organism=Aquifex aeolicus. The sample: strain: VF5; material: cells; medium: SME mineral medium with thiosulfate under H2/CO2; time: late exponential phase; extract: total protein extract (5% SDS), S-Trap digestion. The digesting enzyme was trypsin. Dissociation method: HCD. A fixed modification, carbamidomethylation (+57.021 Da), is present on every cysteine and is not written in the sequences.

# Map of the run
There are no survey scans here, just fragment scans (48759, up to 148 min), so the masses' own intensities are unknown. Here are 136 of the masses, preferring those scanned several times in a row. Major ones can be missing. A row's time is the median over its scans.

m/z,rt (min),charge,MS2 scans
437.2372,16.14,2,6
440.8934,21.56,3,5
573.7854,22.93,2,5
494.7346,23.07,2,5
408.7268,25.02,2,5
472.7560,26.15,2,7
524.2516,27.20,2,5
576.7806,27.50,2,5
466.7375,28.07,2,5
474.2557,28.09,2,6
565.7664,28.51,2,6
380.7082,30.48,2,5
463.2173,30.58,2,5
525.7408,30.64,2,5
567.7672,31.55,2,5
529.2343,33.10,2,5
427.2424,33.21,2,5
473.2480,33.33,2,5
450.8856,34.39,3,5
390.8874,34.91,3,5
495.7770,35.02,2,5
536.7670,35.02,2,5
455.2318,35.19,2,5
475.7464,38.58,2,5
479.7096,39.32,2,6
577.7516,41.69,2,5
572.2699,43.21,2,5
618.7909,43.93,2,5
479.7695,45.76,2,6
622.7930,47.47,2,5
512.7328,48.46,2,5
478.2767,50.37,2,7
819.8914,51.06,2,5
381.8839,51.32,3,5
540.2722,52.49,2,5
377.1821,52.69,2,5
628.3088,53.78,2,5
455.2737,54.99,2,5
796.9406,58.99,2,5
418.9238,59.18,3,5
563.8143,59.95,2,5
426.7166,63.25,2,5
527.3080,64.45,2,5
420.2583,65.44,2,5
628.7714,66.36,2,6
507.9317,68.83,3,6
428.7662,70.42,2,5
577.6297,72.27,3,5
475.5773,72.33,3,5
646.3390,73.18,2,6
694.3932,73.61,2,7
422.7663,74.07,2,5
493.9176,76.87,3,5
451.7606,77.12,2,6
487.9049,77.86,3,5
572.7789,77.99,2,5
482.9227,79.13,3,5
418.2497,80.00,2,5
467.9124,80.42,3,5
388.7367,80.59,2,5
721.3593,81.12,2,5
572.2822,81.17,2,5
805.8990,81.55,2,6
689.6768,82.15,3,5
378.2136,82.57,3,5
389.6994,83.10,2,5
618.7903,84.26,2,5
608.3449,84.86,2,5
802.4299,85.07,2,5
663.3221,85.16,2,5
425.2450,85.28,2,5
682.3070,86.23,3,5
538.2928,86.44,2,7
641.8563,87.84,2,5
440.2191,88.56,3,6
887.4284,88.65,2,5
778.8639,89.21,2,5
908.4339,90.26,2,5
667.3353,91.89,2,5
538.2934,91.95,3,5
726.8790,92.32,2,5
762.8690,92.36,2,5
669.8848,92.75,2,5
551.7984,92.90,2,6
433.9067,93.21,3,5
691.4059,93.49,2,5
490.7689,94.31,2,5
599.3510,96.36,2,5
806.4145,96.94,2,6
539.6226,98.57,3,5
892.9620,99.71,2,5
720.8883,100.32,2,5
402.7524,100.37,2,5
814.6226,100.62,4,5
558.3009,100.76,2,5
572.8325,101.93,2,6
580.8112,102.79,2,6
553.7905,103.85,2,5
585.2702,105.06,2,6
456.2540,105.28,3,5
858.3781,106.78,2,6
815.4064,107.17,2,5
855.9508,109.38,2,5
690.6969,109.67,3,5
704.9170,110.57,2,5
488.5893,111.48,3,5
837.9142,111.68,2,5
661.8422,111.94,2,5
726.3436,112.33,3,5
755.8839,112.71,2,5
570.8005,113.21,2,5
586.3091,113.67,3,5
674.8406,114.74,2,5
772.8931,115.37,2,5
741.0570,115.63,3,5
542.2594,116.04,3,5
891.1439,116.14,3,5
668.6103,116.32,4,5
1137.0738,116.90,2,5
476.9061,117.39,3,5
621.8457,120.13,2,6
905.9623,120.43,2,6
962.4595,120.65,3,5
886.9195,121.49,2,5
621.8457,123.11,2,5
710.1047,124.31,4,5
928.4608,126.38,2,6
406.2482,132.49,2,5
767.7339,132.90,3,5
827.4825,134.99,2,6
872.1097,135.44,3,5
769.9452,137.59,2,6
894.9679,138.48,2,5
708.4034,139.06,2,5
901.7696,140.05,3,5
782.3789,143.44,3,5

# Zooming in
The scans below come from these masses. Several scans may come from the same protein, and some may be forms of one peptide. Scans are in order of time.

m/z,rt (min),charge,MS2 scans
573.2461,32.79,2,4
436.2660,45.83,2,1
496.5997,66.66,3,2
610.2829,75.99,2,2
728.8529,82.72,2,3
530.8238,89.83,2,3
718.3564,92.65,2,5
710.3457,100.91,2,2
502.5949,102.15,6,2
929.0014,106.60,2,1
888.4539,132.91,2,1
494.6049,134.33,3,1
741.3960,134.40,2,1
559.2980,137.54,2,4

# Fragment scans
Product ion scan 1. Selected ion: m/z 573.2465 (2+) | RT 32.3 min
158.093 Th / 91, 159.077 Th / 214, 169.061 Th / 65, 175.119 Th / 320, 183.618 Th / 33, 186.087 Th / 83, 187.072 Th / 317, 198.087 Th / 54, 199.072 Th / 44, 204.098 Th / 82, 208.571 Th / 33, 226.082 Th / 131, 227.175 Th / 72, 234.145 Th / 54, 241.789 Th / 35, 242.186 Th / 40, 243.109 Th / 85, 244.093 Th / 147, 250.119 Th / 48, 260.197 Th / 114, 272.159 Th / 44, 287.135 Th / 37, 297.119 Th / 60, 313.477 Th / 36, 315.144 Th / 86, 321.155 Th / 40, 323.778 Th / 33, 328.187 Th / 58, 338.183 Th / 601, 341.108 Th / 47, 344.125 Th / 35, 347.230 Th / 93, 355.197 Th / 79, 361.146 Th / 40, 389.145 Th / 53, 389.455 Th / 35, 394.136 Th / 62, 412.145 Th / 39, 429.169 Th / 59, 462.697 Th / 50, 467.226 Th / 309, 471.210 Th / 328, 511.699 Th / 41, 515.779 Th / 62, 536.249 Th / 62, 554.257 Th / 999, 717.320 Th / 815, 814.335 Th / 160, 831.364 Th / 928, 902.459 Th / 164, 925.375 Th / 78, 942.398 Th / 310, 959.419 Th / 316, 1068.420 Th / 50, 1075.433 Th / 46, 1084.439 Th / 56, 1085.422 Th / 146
Assigned peaks: no ion series assigned
Likeliest peptide: unidentified

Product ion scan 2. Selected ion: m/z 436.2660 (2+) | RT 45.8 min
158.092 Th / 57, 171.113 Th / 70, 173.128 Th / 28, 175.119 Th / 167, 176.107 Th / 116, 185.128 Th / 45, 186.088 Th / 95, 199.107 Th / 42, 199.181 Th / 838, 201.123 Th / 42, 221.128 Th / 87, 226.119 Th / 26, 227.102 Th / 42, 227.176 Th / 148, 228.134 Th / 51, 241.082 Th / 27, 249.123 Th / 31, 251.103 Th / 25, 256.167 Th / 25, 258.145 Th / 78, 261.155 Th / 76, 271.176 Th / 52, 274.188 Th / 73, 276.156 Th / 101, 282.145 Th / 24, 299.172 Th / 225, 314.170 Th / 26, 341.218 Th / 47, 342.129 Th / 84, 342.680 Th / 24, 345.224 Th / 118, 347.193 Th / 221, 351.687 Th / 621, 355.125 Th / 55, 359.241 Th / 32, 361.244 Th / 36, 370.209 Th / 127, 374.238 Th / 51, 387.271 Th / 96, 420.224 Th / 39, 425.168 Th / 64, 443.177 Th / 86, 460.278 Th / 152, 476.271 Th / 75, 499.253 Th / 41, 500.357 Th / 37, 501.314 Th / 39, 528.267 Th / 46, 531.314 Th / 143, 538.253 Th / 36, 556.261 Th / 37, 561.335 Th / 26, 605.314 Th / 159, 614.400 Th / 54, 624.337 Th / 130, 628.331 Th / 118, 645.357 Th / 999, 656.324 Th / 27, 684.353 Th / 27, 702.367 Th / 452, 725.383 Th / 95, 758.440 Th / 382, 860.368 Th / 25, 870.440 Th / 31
Assigned peaks:
| m/z | ion |
|---|---|
| 276.16 | y(2) +EK |
| 347.19 | y(3) +A |
| 460.28 | y(4) +L |
| 531.31 | y(5) +A |
| 645.36 | y(6) +N |
| 758.44 | y(7) +I |
| 227.18 | b(2) +II |
| 341.22 | b(3) +N |
| 258.15 | y(2)-H2O |
| 628.33 | y(6)-NH3 |
| 199.18 | a(2) |
| 158.09 | int NA-CO |
| 185.13 | int AL |
| 186.09 | int NA |
| 228.13 | int IN |
| 256.17 | int ALA |
| 299.17 | int INA |
| 314.17 | int LAE |
| 370.21 | int NALA |
Likeliest peptide: IINALAEK (99%)
Probable co-eluting peptide: GLPEDTIK, 2+, precursor 436.74. Ions: b(2) 171.11, y(3) 361.24, y(4) 476.27, y(5) 605.31, y(6) 702.37

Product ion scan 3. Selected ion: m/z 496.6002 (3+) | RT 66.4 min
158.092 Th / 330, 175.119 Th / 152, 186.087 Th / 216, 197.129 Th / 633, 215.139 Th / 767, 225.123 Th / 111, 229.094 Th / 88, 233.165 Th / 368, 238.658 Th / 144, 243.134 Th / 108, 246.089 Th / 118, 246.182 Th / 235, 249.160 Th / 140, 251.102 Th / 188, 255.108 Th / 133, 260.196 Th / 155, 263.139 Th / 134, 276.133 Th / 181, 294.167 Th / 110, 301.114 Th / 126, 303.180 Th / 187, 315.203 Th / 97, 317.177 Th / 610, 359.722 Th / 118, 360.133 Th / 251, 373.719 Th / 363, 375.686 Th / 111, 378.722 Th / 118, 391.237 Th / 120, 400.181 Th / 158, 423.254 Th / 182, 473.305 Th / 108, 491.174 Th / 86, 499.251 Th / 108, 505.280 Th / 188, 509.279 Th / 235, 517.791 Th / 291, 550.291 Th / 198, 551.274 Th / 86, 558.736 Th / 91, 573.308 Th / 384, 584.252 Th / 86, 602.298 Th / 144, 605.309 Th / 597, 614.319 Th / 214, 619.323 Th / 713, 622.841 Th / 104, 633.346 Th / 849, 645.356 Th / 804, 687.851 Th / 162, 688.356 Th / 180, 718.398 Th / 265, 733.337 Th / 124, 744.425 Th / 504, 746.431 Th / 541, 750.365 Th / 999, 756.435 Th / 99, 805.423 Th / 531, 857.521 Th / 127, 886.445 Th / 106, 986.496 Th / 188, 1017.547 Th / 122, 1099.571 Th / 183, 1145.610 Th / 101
Assigned peaks:
| m/z | ion |
|---|---|
| 315.20 | y(3) +PAK |
| 756.44 | y(7) |
| 378.72 | y(7)(2+) |
| 986.50 | y(9) +DD |
| 1099.57 | y(10) +L |
| 550.29 | y(10)(2+) |
| 614.32 | y(11)(2+) +Q |
| 687.85 | y(12)(2+) +F |
| 605.31 | y(11)-H2O(2+) |
| 233.17 | a(2) |
| 688.36 | y(12)(2+) isotope |
Likeliest peptide: IFQLDDSRPTPAK (90%)
Probable co-eluting peptide: HRPIEIVGDQVVK, 3+, precursor 497.29. Ions: y(2) 246.18, b(2) 294.17, y(4) 473.31, b(5) 633.35, y(6) 645.36, y(7) 744.43, b(6) 746.43, b(9) 1017.55, b(10) 1145.61

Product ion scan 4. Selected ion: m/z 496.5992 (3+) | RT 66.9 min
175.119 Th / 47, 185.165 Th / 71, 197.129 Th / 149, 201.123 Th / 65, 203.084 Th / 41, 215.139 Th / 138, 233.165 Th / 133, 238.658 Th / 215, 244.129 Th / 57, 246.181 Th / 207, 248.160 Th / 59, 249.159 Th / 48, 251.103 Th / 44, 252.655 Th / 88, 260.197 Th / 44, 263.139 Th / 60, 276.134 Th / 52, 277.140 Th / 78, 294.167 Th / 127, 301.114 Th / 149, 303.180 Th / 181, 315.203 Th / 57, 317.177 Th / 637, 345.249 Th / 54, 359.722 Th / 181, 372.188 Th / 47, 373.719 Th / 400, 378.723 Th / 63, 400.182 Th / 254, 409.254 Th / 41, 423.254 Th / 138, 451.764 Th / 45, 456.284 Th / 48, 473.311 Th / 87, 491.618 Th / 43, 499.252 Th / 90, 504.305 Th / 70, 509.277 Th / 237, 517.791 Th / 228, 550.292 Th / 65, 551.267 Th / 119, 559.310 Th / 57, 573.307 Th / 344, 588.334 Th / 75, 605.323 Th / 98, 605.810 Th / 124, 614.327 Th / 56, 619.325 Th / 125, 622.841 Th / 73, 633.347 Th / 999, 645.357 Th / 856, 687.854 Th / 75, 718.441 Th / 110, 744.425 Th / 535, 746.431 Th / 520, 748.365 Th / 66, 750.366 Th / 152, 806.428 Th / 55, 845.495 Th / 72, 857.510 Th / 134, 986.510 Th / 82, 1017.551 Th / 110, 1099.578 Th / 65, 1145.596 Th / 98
Same precursor as scan 3 and at about the same time. Recurring here: scan 3's y(3), y(7)(2+), y(10), y(10)(2+), y(11)(2+) and y(12)(2+).
Assigned peaks:
| m/z | ion |
|---|---|
| 315.20 | y(3) +PAK |
| 378.72 | y(7)(2+) |
| 1099.58 | y(10) +LDD |
| 550.29 | y(10)(2+) |
| 614.33 | y(11)(2+) +Q |
| 687.85 | y(12)(2+) +F |
| 201.12 | y(2)-NH3 |
| 605.32 | y(11)-H2O(2+) |
| 605.81 | y(11)-NH3(2+) |
| 372.19 | b(3)-NH3 |
| 233.17 | a(2) |
Likeliest peptide: IFQLDDSRPTPAK (90%)
Probable co-eluting peptide: HRPIEIVGDQVVK, 3+, precursor 497.29. Ions: y(2) 246.18, b(2) 294.17, y(3) 345.25, y(4) 473.31, b(4) 504.31, y(5) 588.33, b(5) 633.35, y(6) 645.36, y(7) 744.43, b(6) 746.43, y(8) 857.51, b(9) 1017.55

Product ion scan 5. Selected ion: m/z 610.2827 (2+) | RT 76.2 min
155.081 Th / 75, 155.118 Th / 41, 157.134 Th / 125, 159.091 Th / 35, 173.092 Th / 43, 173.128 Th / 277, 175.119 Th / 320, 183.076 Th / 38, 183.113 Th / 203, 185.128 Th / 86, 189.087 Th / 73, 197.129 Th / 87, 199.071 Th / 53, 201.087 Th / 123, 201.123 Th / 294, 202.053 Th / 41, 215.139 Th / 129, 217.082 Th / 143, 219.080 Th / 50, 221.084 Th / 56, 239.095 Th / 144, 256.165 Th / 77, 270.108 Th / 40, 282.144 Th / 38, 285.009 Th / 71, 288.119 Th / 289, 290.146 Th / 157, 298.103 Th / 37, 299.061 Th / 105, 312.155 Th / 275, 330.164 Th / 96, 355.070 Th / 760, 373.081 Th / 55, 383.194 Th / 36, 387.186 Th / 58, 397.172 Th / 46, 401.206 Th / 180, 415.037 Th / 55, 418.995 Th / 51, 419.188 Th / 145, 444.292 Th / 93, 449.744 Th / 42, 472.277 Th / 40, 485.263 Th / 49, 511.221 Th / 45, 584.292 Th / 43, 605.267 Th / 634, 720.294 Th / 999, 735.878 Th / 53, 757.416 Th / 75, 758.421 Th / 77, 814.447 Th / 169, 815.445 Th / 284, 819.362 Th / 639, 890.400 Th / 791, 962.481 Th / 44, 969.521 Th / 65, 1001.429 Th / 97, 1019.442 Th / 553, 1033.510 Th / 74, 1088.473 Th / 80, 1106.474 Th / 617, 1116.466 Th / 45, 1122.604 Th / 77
Assigned peaks:
| m/z | ion |
|---|---|
| 175.12 | y(1) +R |
| 290.15 | y(2) +D |
| 419.19 | y(3) +E |
| 605.27 | y(4) +W |
| 720.29 | y(5) +D |
| 819.36 | y(6) +V |
| 890.40 | y(7) +A |
| 1019.44 | y(8) +E |
| 1106.47 | y(9) +S |
| 201.12 | b(2) +LS |
| 330.16 | b(3) +E |
| 401.21 | b(4) +A |
| 1001.43 | y(8)-H2O |
| 1088.47 | y(9)-H2O |
| 183.11 | b(2)-H2O |
| 312.16 | b(3)-H2O |
| 383.19 | b(4)-H2O |
| 173.13 | a(2) |
| 173.09 | int EA-CO |
| 183.08 | int EA-H2O |
| 189.09 | int SE-CO |
| 199.07 | int SE-H2O |
| 201.09 | int EA |
| 217.08 | int SE |
| 270.11 | int SEA-H2O |
| 288.12 | int SEA |
| 387.19 | int SEAV |
| 159.09 | imm W |
Likeliest peptide: LSEAVDWEDR (99%)

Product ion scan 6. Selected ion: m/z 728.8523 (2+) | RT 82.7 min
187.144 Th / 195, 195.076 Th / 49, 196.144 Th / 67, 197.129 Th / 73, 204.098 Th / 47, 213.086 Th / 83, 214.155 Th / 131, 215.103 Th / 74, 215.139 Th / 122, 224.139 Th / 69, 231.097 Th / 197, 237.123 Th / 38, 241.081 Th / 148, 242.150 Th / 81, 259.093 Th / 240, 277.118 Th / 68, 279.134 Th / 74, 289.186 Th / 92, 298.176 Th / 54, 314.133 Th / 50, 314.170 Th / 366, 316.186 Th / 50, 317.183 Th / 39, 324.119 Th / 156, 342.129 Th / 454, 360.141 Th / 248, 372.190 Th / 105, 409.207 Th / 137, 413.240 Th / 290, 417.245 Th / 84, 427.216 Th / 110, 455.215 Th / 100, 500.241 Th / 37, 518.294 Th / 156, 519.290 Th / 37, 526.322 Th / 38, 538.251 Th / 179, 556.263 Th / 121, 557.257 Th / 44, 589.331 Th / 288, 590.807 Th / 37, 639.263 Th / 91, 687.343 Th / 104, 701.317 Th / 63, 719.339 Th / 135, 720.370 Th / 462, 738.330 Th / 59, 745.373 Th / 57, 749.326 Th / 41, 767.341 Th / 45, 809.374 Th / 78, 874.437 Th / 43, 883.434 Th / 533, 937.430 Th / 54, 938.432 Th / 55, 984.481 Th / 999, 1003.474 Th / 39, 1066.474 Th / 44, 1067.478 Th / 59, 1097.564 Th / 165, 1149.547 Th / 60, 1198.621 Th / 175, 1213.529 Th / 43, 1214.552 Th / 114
Assigned peaks:
| m/z | ion |
|---|---|
| 289.19 | y(3) +AAK |
| 417.25 | y(4) +Q |
| 518.29 | y(5) +T |
| 589.33 | y(6) +A |
| 720.37 | y(7) +M |
| 883.43 | y(8) +Y |
| 984.48 | y(9) +T |
| 1097.56 | y(10) +I |
| 1198.62 | y(11) +T |
| 259.09 | b(2) +EE |
| 360.14 | b(3) +T |
| 590.81 | y(11)-H2O(2+) |
| 241.08 | b(2)-H2O |
| 342.13 | b(3)-H2O |
| 455.22 | b(4)-H2O |
| 556.26 | b(5)-H2O |
| 231.10 | a(2) |
| 187.14 | int TI-CO |
| 197.13 | int TI-H2O |
| 215.14 | int TI |
| 298.18 | int TIT-H2O |
| 316.19 | int TIT |
| 372.19 | int ATQA |
Likeliest peptide: EETITYMATQAAK (99%)

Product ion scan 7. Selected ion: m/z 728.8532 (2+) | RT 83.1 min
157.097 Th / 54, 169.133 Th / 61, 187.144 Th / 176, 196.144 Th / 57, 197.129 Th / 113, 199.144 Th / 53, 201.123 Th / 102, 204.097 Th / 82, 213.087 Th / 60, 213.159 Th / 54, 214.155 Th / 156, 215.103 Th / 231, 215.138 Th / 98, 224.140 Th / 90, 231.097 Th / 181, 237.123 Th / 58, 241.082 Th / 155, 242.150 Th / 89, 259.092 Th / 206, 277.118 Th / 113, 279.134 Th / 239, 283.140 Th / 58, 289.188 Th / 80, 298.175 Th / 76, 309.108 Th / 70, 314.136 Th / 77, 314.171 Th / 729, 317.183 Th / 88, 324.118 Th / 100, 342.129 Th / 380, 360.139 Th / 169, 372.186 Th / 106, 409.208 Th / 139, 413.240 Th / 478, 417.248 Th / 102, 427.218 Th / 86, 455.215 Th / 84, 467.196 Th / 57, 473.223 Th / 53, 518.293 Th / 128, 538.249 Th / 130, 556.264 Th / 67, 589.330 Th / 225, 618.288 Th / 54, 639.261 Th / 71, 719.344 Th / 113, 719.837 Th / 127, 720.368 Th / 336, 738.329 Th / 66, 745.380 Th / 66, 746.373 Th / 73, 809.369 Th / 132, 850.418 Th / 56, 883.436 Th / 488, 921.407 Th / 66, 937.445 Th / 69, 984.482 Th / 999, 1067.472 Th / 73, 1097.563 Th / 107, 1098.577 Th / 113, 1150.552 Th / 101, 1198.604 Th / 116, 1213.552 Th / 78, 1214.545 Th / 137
Same precursor as scan 6 and at about the same time. Shared peaks include that scan's y(4), y(5), y(6), y(7), y(8), y(9), y(10) and y(11).
Assigned peaks:
| m/z | ion |
|---|---|
| 289.19 | y(3) +AAK |
| 417.25 | y(4) +Q |
| 518.29 | y(5) +T |
| 589.33 | y(6) +A |
| 720.37 | y(7) +M |
| 883.44 | y(8) +Y |
| 984.48 | y(9) +T |
| 1097.56 | y(10) +I |
| 1198.60 | y(11) +T |
| 259.09 | b(2) +EE |
| 360.14 | b(3) +T |
| 473.22 | b(4) +I |
| 201.12 | y(2)-NH3 |
| 241.08 | b(2)-H2O |
| 342.13 | b(3)-H2O |
| 455.22 | b(4)-H2O |
| 556.26 | b(5)-H2O |
| 921.41 | b(8)-H2O |
| 231.10 | a(2) |
| 719.84 | precursor-H2O(2+) |
| 187.14 | int TI-CO |
| 197.13 | int TI-H2O |
| 215.14 | int TI |
| 372.19 | int ATQA |
| 467.20 | int TYMA |
Likeliest peptide: EETITYMATQAAK (99%)

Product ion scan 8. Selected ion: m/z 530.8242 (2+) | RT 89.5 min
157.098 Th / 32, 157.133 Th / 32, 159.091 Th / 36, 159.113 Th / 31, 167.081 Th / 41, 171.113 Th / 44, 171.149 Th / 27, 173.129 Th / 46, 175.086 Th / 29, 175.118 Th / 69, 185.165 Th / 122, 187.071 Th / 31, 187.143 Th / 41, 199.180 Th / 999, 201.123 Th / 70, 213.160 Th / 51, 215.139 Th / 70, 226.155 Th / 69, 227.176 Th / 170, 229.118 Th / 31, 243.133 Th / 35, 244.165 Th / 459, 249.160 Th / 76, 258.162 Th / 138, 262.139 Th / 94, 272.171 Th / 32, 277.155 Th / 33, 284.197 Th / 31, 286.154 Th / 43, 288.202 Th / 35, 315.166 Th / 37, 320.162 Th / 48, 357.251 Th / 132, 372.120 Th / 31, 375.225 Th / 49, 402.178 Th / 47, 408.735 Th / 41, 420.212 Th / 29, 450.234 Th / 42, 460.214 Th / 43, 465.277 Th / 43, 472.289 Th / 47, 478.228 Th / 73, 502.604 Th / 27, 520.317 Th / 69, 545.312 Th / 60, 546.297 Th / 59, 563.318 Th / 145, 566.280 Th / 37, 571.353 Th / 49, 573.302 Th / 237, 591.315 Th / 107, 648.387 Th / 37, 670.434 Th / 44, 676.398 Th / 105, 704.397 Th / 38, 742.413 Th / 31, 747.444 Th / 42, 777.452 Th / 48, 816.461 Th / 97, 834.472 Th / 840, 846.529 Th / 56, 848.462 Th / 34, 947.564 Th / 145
Assigned peaks:
| m/z | ion |
|---|---|
| 244.17 | y(2) +PK |
| 357.25 | y(3) +L |
| 520.32 | y(4) +Y |
| 676.40 | y(6) +GV |
| 777.45 | y(7) +T |
| 834.47 | y(8) +G |
| 947.56 | y(9) +I |
| 227.18 | b(2) +II |
| 284.20 | b(3) +G |
| 704.40 | b(7) |
| 226.16 | y(2)-H2O |
| 816.46 | y(8)-H2O |
| 408.74 | y(8)-H2O(2+) |
| 465.28 | y(9)-H2O(2+) |
| 199.18 | a(2) |
| 157.10 | int GV |
| 171.11 | int IG |
| 249.16 | int YL-CO |
| 277.16 | int YL |
| 315.17 | int GTGV |
| 320.16 | int GVY |
Likeliest peptide: IIGTGVYLPK (99%)

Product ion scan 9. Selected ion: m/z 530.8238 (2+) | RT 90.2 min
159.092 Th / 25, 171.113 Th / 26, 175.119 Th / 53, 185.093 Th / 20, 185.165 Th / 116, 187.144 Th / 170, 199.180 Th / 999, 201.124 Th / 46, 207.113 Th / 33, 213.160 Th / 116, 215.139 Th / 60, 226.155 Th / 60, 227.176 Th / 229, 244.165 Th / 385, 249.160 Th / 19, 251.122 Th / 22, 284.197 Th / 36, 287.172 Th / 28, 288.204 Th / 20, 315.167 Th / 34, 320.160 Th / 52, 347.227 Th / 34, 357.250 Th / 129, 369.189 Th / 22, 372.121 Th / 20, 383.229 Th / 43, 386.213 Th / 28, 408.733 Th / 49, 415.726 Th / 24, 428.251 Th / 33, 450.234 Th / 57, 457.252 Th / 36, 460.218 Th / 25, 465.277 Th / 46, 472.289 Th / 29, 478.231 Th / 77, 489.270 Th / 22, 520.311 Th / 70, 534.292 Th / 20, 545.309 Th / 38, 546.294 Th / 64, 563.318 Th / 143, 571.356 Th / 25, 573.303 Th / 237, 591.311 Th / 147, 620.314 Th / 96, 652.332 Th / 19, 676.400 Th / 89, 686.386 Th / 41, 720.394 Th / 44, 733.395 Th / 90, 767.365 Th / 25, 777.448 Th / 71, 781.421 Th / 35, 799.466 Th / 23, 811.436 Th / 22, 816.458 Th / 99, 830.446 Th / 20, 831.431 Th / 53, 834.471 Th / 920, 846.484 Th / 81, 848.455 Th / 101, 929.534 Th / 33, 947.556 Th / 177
Same precursor as scan 8. Shared peaks include that scan's b(3), y(2), y(3), y(4), y(6), y(7), y(8) and y(9).
Assigned peaks:
| m/z | ion |
|---|---|
| 244.17 | y(2) +PK |
| 357.25 | y(3) +L |
| 520.31 | y(4) +Y |
| 676.40 | y(6) +GV |
| 777.45 | y(7) +T |
| 834.47 | y(8) +G |
| 947.56 | y(9) +I |
| 227.18 | b(2) +II |
| 284.20 | b(3) +G |
| 226.16 | y(2)-H2O |
| 816.46 | y(8)-H2O |
| 408.73 | y(8)-H2O(2+) |
| 465.28 | y(9)-H2O(2+) |
| 686.39 | b(7)-H2O |
| 799.47 | b(8)-H2O |
| 199.18 | a(2) |
| 171.11 | int IG |
| 315.17 | int GTGV |
| 320.16 | int GVY |
Likeliest peptide: IIGTGVYLPK (99%)
Probable co-eluting peptide: LVILYAPNR, 2+, precursor 529.82. Ions: y(1) 175.12, b(2) 213.16, y(3) 386.21, y(4) 457.25, y(5) 620.31, y(6) 733.40, y(7) 846.48

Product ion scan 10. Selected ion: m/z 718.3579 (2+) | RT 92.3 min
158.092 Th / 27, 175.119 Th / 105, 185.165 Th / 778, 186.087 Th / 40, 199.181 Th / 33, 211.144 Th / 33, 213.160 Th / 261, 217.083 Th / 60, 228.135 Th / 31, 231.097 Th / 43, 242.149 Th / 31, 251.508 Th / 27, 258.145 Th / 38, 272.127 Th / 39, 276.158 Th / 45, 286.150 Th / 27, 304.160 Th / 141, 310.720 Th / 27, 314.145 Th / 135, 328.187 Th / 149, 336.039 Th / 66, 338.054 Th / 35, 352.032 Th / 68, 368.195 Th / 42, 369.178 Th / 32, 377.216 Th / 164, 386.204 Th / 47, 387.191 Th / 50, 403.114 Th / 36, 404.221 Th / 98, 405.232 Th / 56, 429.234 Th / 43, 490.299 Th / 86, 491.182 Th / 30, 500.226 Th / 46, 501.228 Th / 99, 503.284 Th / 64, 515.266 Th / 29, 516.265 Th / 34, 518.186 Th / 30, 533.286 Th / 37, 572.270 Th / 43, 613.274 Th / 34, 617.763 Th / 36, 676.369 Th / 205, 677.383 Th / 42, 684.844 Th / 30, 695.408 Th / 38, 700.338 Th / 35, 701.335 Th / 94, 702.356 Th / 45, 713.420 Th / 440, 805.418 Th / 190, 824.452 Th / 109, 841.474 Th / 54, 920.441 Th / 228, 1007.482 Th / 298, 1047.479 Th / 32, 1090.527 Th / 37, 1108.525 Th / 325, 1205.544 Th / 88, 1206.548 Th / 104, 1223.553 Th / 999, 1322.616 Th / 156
Assigned peaks:
| m/z | ion |
|---|---|
| 175.12 | y(1) +R |
| 377.22 | y(3) +TT |
| 490.30 | y(4) +I |
| 676.37 | y(5) +W |
| 805.42 | y(6) +E |
| 920.44 | y(7) +D |
| 1007.48 | y(8) +S |
| 1108.53 | y(9) +T |
| 1223.55 | y(10) +D |
| 1322.62 | y(11) +V |
| 213.16 | b(2) +IV |
| 328.19 | b(3) +D |
| 429.23 | b(4) +T |
| 516.27 | b(5) +S |
| 158.09 | y(1)-NH3 |
| 1090.53 | y(9)-H2O |
| 1205.54 | y(10)-H2O |
| 613.27 | b(6)-H2O |
| 185.17 | a(2) |
| 217.08 | int DT |
| 518.19 | int SDEW |
| 1206.55 | y(10)-H2O isotope |
Likeliest peptide: IVDTSDEWITTR (99%)

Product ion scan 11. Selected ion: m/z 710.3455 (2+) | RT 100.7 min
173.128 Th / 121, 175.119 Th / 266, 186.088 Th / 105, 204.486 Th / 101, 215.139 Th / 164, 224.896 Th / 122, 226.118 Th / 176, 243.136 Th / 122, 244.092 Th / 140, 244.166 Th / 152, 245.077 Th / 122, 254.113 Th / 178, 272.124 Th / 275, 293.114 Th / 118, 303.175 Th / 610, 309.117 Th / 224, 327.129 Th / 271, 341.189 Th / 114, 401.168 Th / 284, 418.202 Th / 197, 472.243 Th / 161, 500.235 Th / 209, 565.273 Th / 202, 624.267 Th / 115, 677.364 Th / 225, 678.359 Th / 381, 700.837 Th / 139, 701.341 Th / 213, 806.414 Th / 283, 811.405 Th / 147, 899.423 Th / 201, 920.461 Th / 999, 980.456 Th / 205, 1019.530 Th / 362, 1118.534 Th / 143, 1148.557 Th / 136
Assigned peaks: no ion series assigned
Likeliest peptide: not identified

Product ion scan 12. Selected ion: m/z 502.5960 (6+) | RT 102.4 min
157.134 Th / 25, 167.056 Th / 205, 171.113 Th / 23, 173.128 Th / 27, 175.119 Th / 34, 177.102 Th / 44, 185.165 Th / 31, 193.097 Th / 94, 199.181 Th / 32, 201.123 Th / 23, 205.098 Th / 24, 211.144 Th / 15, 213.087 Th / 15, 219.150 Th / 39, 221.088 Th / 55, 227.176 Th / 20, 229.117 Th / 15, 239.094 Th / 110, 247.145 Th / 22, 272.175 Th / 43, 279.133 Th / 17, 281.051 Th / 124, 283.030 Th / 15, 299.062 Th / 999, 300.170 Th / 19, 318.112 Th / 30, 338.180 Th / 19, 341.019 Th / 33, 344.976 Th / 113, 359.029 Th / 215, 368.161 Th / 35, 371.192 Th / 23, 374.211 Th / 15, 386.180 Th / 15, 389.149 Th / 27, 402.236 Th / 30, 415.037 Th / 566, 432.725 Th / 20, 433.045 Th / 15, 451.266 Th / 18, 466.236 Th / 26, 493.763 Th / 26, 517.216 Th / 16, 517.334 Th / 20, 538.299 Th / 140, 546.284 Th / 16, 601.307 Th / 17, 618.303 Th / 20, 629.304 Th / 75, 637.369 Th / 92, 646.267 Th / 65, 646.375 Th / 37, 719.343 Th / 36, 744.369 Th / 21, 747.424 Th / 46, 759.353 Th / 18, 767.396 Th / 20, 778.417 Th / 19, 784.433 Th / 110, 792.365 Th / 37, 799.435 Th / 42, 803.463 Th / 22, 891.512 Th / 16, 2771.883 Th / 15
Assigned peaks: no ion series assigned
Likeliest peptide: no confident match

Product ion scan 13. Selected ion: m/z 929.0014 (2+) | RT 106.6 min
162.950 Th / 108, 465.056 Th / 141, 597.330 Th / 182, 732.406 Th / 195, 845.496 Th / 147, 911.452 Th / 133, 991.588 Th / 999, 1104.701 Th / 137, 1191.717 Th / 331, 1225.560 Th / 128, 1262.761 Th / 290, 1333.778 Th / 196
Assigned peaks:
| m/z | ion |
|---|---|
| 597.33 | y(5) |
| 991.59 | y(9) |
| 1191.72 | y(11) +SI |
| 1262.76 | y(12) +A |
| 1333.78 | y(13) +A |
Likeliest peptide: YGNTSAASIPIALHEAIK isolated at M+1 (90%)

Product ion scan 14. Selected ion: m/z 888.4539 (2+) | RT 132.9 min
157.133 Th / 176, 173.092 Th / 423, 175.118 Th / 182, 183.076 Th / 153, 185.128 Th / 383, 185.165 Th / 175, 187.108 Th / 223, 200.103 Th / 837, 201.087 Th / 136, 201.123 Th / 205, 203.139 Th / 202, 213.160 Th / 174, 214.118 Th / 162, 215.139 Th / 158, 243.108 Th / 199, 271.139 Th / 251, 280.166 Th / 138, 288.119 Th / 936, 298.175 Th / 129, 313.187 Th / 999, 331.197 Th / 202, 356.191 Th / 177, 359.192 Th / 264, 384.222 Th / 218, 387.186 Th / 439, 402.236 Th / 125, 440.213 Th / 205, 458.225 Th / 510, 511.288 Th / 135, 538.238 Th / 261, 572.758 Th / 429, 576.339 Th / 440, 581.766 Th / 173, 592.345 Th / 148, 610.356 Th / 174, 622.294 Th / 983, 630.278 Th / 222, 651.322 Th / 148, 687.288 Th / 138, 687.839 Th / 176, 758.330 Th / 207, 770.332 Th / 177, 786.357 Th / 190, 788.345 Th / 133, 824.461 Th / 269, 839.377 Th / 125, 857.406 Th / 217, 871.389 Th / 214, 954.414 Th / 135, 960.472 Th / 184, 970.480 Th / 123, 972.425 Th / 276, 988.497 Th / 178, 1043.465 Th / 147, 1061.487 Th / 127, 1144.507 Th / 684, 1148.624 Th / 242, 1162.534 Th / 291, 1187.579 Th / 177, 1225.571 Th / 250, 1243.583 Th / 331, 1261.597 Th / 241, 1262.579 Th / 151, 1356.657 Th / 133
Assigned peaks: no ion series assigned
Likeliest peptide: none found

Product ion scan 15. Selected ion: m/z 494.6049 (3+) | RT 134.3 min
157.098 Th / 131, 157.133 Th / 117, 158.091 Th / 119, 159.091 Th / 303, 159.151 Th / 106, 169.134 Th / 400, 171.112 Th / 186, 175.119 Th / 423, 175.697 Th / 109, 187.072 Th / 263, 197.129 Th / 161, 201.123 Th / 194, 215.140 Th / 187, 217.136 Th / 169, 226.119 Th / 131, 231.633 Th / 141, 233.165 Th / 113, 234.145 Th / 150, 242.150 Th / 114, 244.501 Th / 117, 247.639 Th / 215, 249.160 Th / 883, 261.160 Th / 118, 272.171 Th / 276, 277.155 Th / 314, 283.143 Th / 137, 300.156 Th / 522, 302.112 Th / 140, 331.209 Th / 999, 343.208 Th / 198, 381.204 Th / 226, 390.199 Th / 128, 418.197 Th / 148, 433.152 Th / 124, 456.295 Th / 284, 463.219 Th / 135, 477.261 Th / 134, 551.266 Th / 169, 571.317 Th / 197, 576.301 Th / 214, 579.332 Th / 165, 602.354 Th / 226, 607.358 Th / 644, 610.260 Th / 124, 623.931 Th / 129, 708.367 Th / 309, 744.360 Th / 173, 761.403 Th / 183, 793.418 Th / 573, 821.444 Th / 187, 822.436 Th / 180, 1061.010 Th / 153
Assigned peaks:
| m/z | ion |
|---|---|
| 175.12 | y(1) +R |
| 331.21 | y(3) +GV |
| 247.64 | y(4)(2+) +Y |
| 607.36 | y(5) +I |
| 793.42 | y(7) +GE |
| 277.16 | b(2) +YI |
| 576.30 | b(5) +LGE |
| 158.09 | y(1)-NH3 |
| 249.16 | a(2) |
| 300.16 | int LGE |
| 463.22 | int GEIY |
Likeliest peptide: YILGELGEIYGVR (99%)

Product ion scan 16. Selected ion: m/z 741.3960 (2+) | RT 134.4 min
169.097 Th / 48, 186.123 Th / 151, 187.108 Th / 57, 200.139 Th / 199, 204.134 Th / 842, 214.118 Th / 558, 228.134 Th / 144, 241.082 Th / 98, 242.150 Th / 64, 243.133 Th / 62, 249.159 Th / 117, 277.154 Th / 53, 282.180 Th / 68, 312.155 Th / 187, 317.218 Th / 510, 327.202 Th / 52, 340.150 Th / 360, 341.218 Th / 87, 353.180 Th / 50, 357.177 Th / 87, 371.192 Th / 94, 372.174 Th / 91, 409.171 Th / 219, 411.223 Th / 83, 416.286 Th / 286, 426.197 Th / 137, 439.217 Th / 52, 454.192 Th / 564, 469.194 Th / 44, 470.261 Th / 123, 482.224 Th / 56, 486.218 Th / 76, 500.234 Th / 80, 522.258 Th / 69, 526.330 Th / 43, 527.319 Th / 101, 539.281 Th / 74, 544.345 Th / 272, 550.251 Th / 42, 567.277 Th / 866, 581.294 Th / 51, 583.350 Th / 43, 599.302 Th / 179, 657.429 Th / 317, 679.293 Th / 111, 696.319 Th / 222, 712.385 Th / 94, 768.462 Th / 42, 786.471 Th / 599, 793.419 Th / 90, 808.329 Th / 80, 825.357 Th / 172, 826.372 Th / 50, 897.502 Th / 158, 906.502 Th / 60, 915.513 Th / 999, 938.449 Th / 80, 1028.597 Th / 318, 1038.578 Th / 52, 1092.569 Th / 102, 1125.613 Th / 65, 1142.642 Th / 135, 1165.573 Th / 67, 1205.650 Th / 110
Assigned peaks:
| m/z | ion |
|---|---|
| 793.42 | y(7) |
| 906.50 | y(8) +L |
| 1092.57 | y(10) +GE |
| 1205.65 | y(11) +L |
| 277.15 | b(2) +YI |
| 249.16 | a(2) |
Likeliest peptide: YILGELGEIYGVR (30%); alternatively another sequence or form (70%)

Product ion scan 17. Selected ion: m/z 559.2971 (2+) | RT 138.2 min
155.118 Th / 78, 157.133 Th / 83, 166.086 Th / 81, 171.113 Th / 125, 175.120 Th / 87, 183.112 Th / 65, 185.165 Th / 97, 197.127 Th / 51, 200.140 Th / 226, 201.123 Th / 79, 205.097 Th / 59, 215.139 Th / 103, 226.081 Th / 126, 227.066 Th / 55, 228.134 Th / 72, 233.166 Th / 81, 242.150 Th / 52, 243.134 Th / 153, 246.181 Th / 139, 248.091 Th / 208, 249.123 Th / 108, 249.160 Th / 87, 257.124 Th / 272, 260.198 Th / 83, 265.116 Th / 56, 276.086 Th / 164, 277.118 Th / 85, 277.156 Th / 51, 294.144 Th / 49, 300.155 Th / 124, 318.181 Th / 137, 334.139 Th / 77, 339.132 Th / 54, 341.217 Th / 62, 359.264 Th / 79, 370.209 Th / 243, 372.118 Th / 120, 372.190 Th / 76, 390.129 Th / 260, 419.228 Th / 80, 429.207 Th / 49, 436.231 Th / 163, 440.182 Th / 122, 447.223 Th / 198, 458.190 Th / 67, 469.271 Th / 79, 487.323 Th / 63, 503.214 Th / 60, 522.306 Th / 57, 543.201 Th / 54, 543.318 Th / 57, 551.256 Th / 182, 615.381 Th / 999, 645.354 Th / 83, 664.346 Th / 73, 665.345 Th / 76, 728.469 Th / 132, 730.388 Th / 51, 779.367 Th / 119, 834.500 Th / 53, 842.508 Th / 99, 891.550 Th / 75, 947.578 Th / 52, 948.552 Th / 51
Assigned peaks: no ion series assigned
Likeliest peptide: none found

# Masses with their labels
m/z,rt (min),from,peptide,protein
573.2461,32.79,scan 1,unknown,-
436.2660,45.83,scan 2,IINALAEK,fabH
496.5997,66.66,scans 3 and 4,IFQLDDSRPTPAK,cstA
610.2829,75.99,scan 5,LSEAVDWEDR,fabH
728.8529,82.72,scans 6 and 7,EETITYMATQAAK,fabH
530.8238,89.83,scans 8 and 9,IIGTGVYLPK,fabH
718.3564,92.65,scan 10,IVDTSDEWITTR,fabH
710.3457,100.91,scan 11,unknown,-
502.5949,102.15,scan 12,unknown,-
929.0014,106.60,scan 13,YGNTSAASIPIALHEAIK isolated at M+1,fabH
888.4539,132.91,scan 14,unknown,-
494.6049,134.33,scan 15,YILGELGEIYGVR,cstA
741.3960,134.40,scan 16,YILGELGEIYGVR (only a guess),"cstA, if the peptide is right"
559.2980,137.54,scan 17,unknown,-

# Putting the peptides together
- Scans 2, 5, 6, 7, 8, 9, 10 and 13: 6 peptides of Beta-ketoacyl-[acyl-carrier-protein] synthase III (fabH, O67185). These scans cover residues 5-14, 25-36, 47-59, 141-150, 242-249 and 264-281 of its 309 residues.
- Scans 3, 4 and 15: 2 peptides of Peptide transporter CstA (cstA, O67304). These scans cover residues 29-41 and 420-432 of its 555 residues. Scan 16 may belong here too.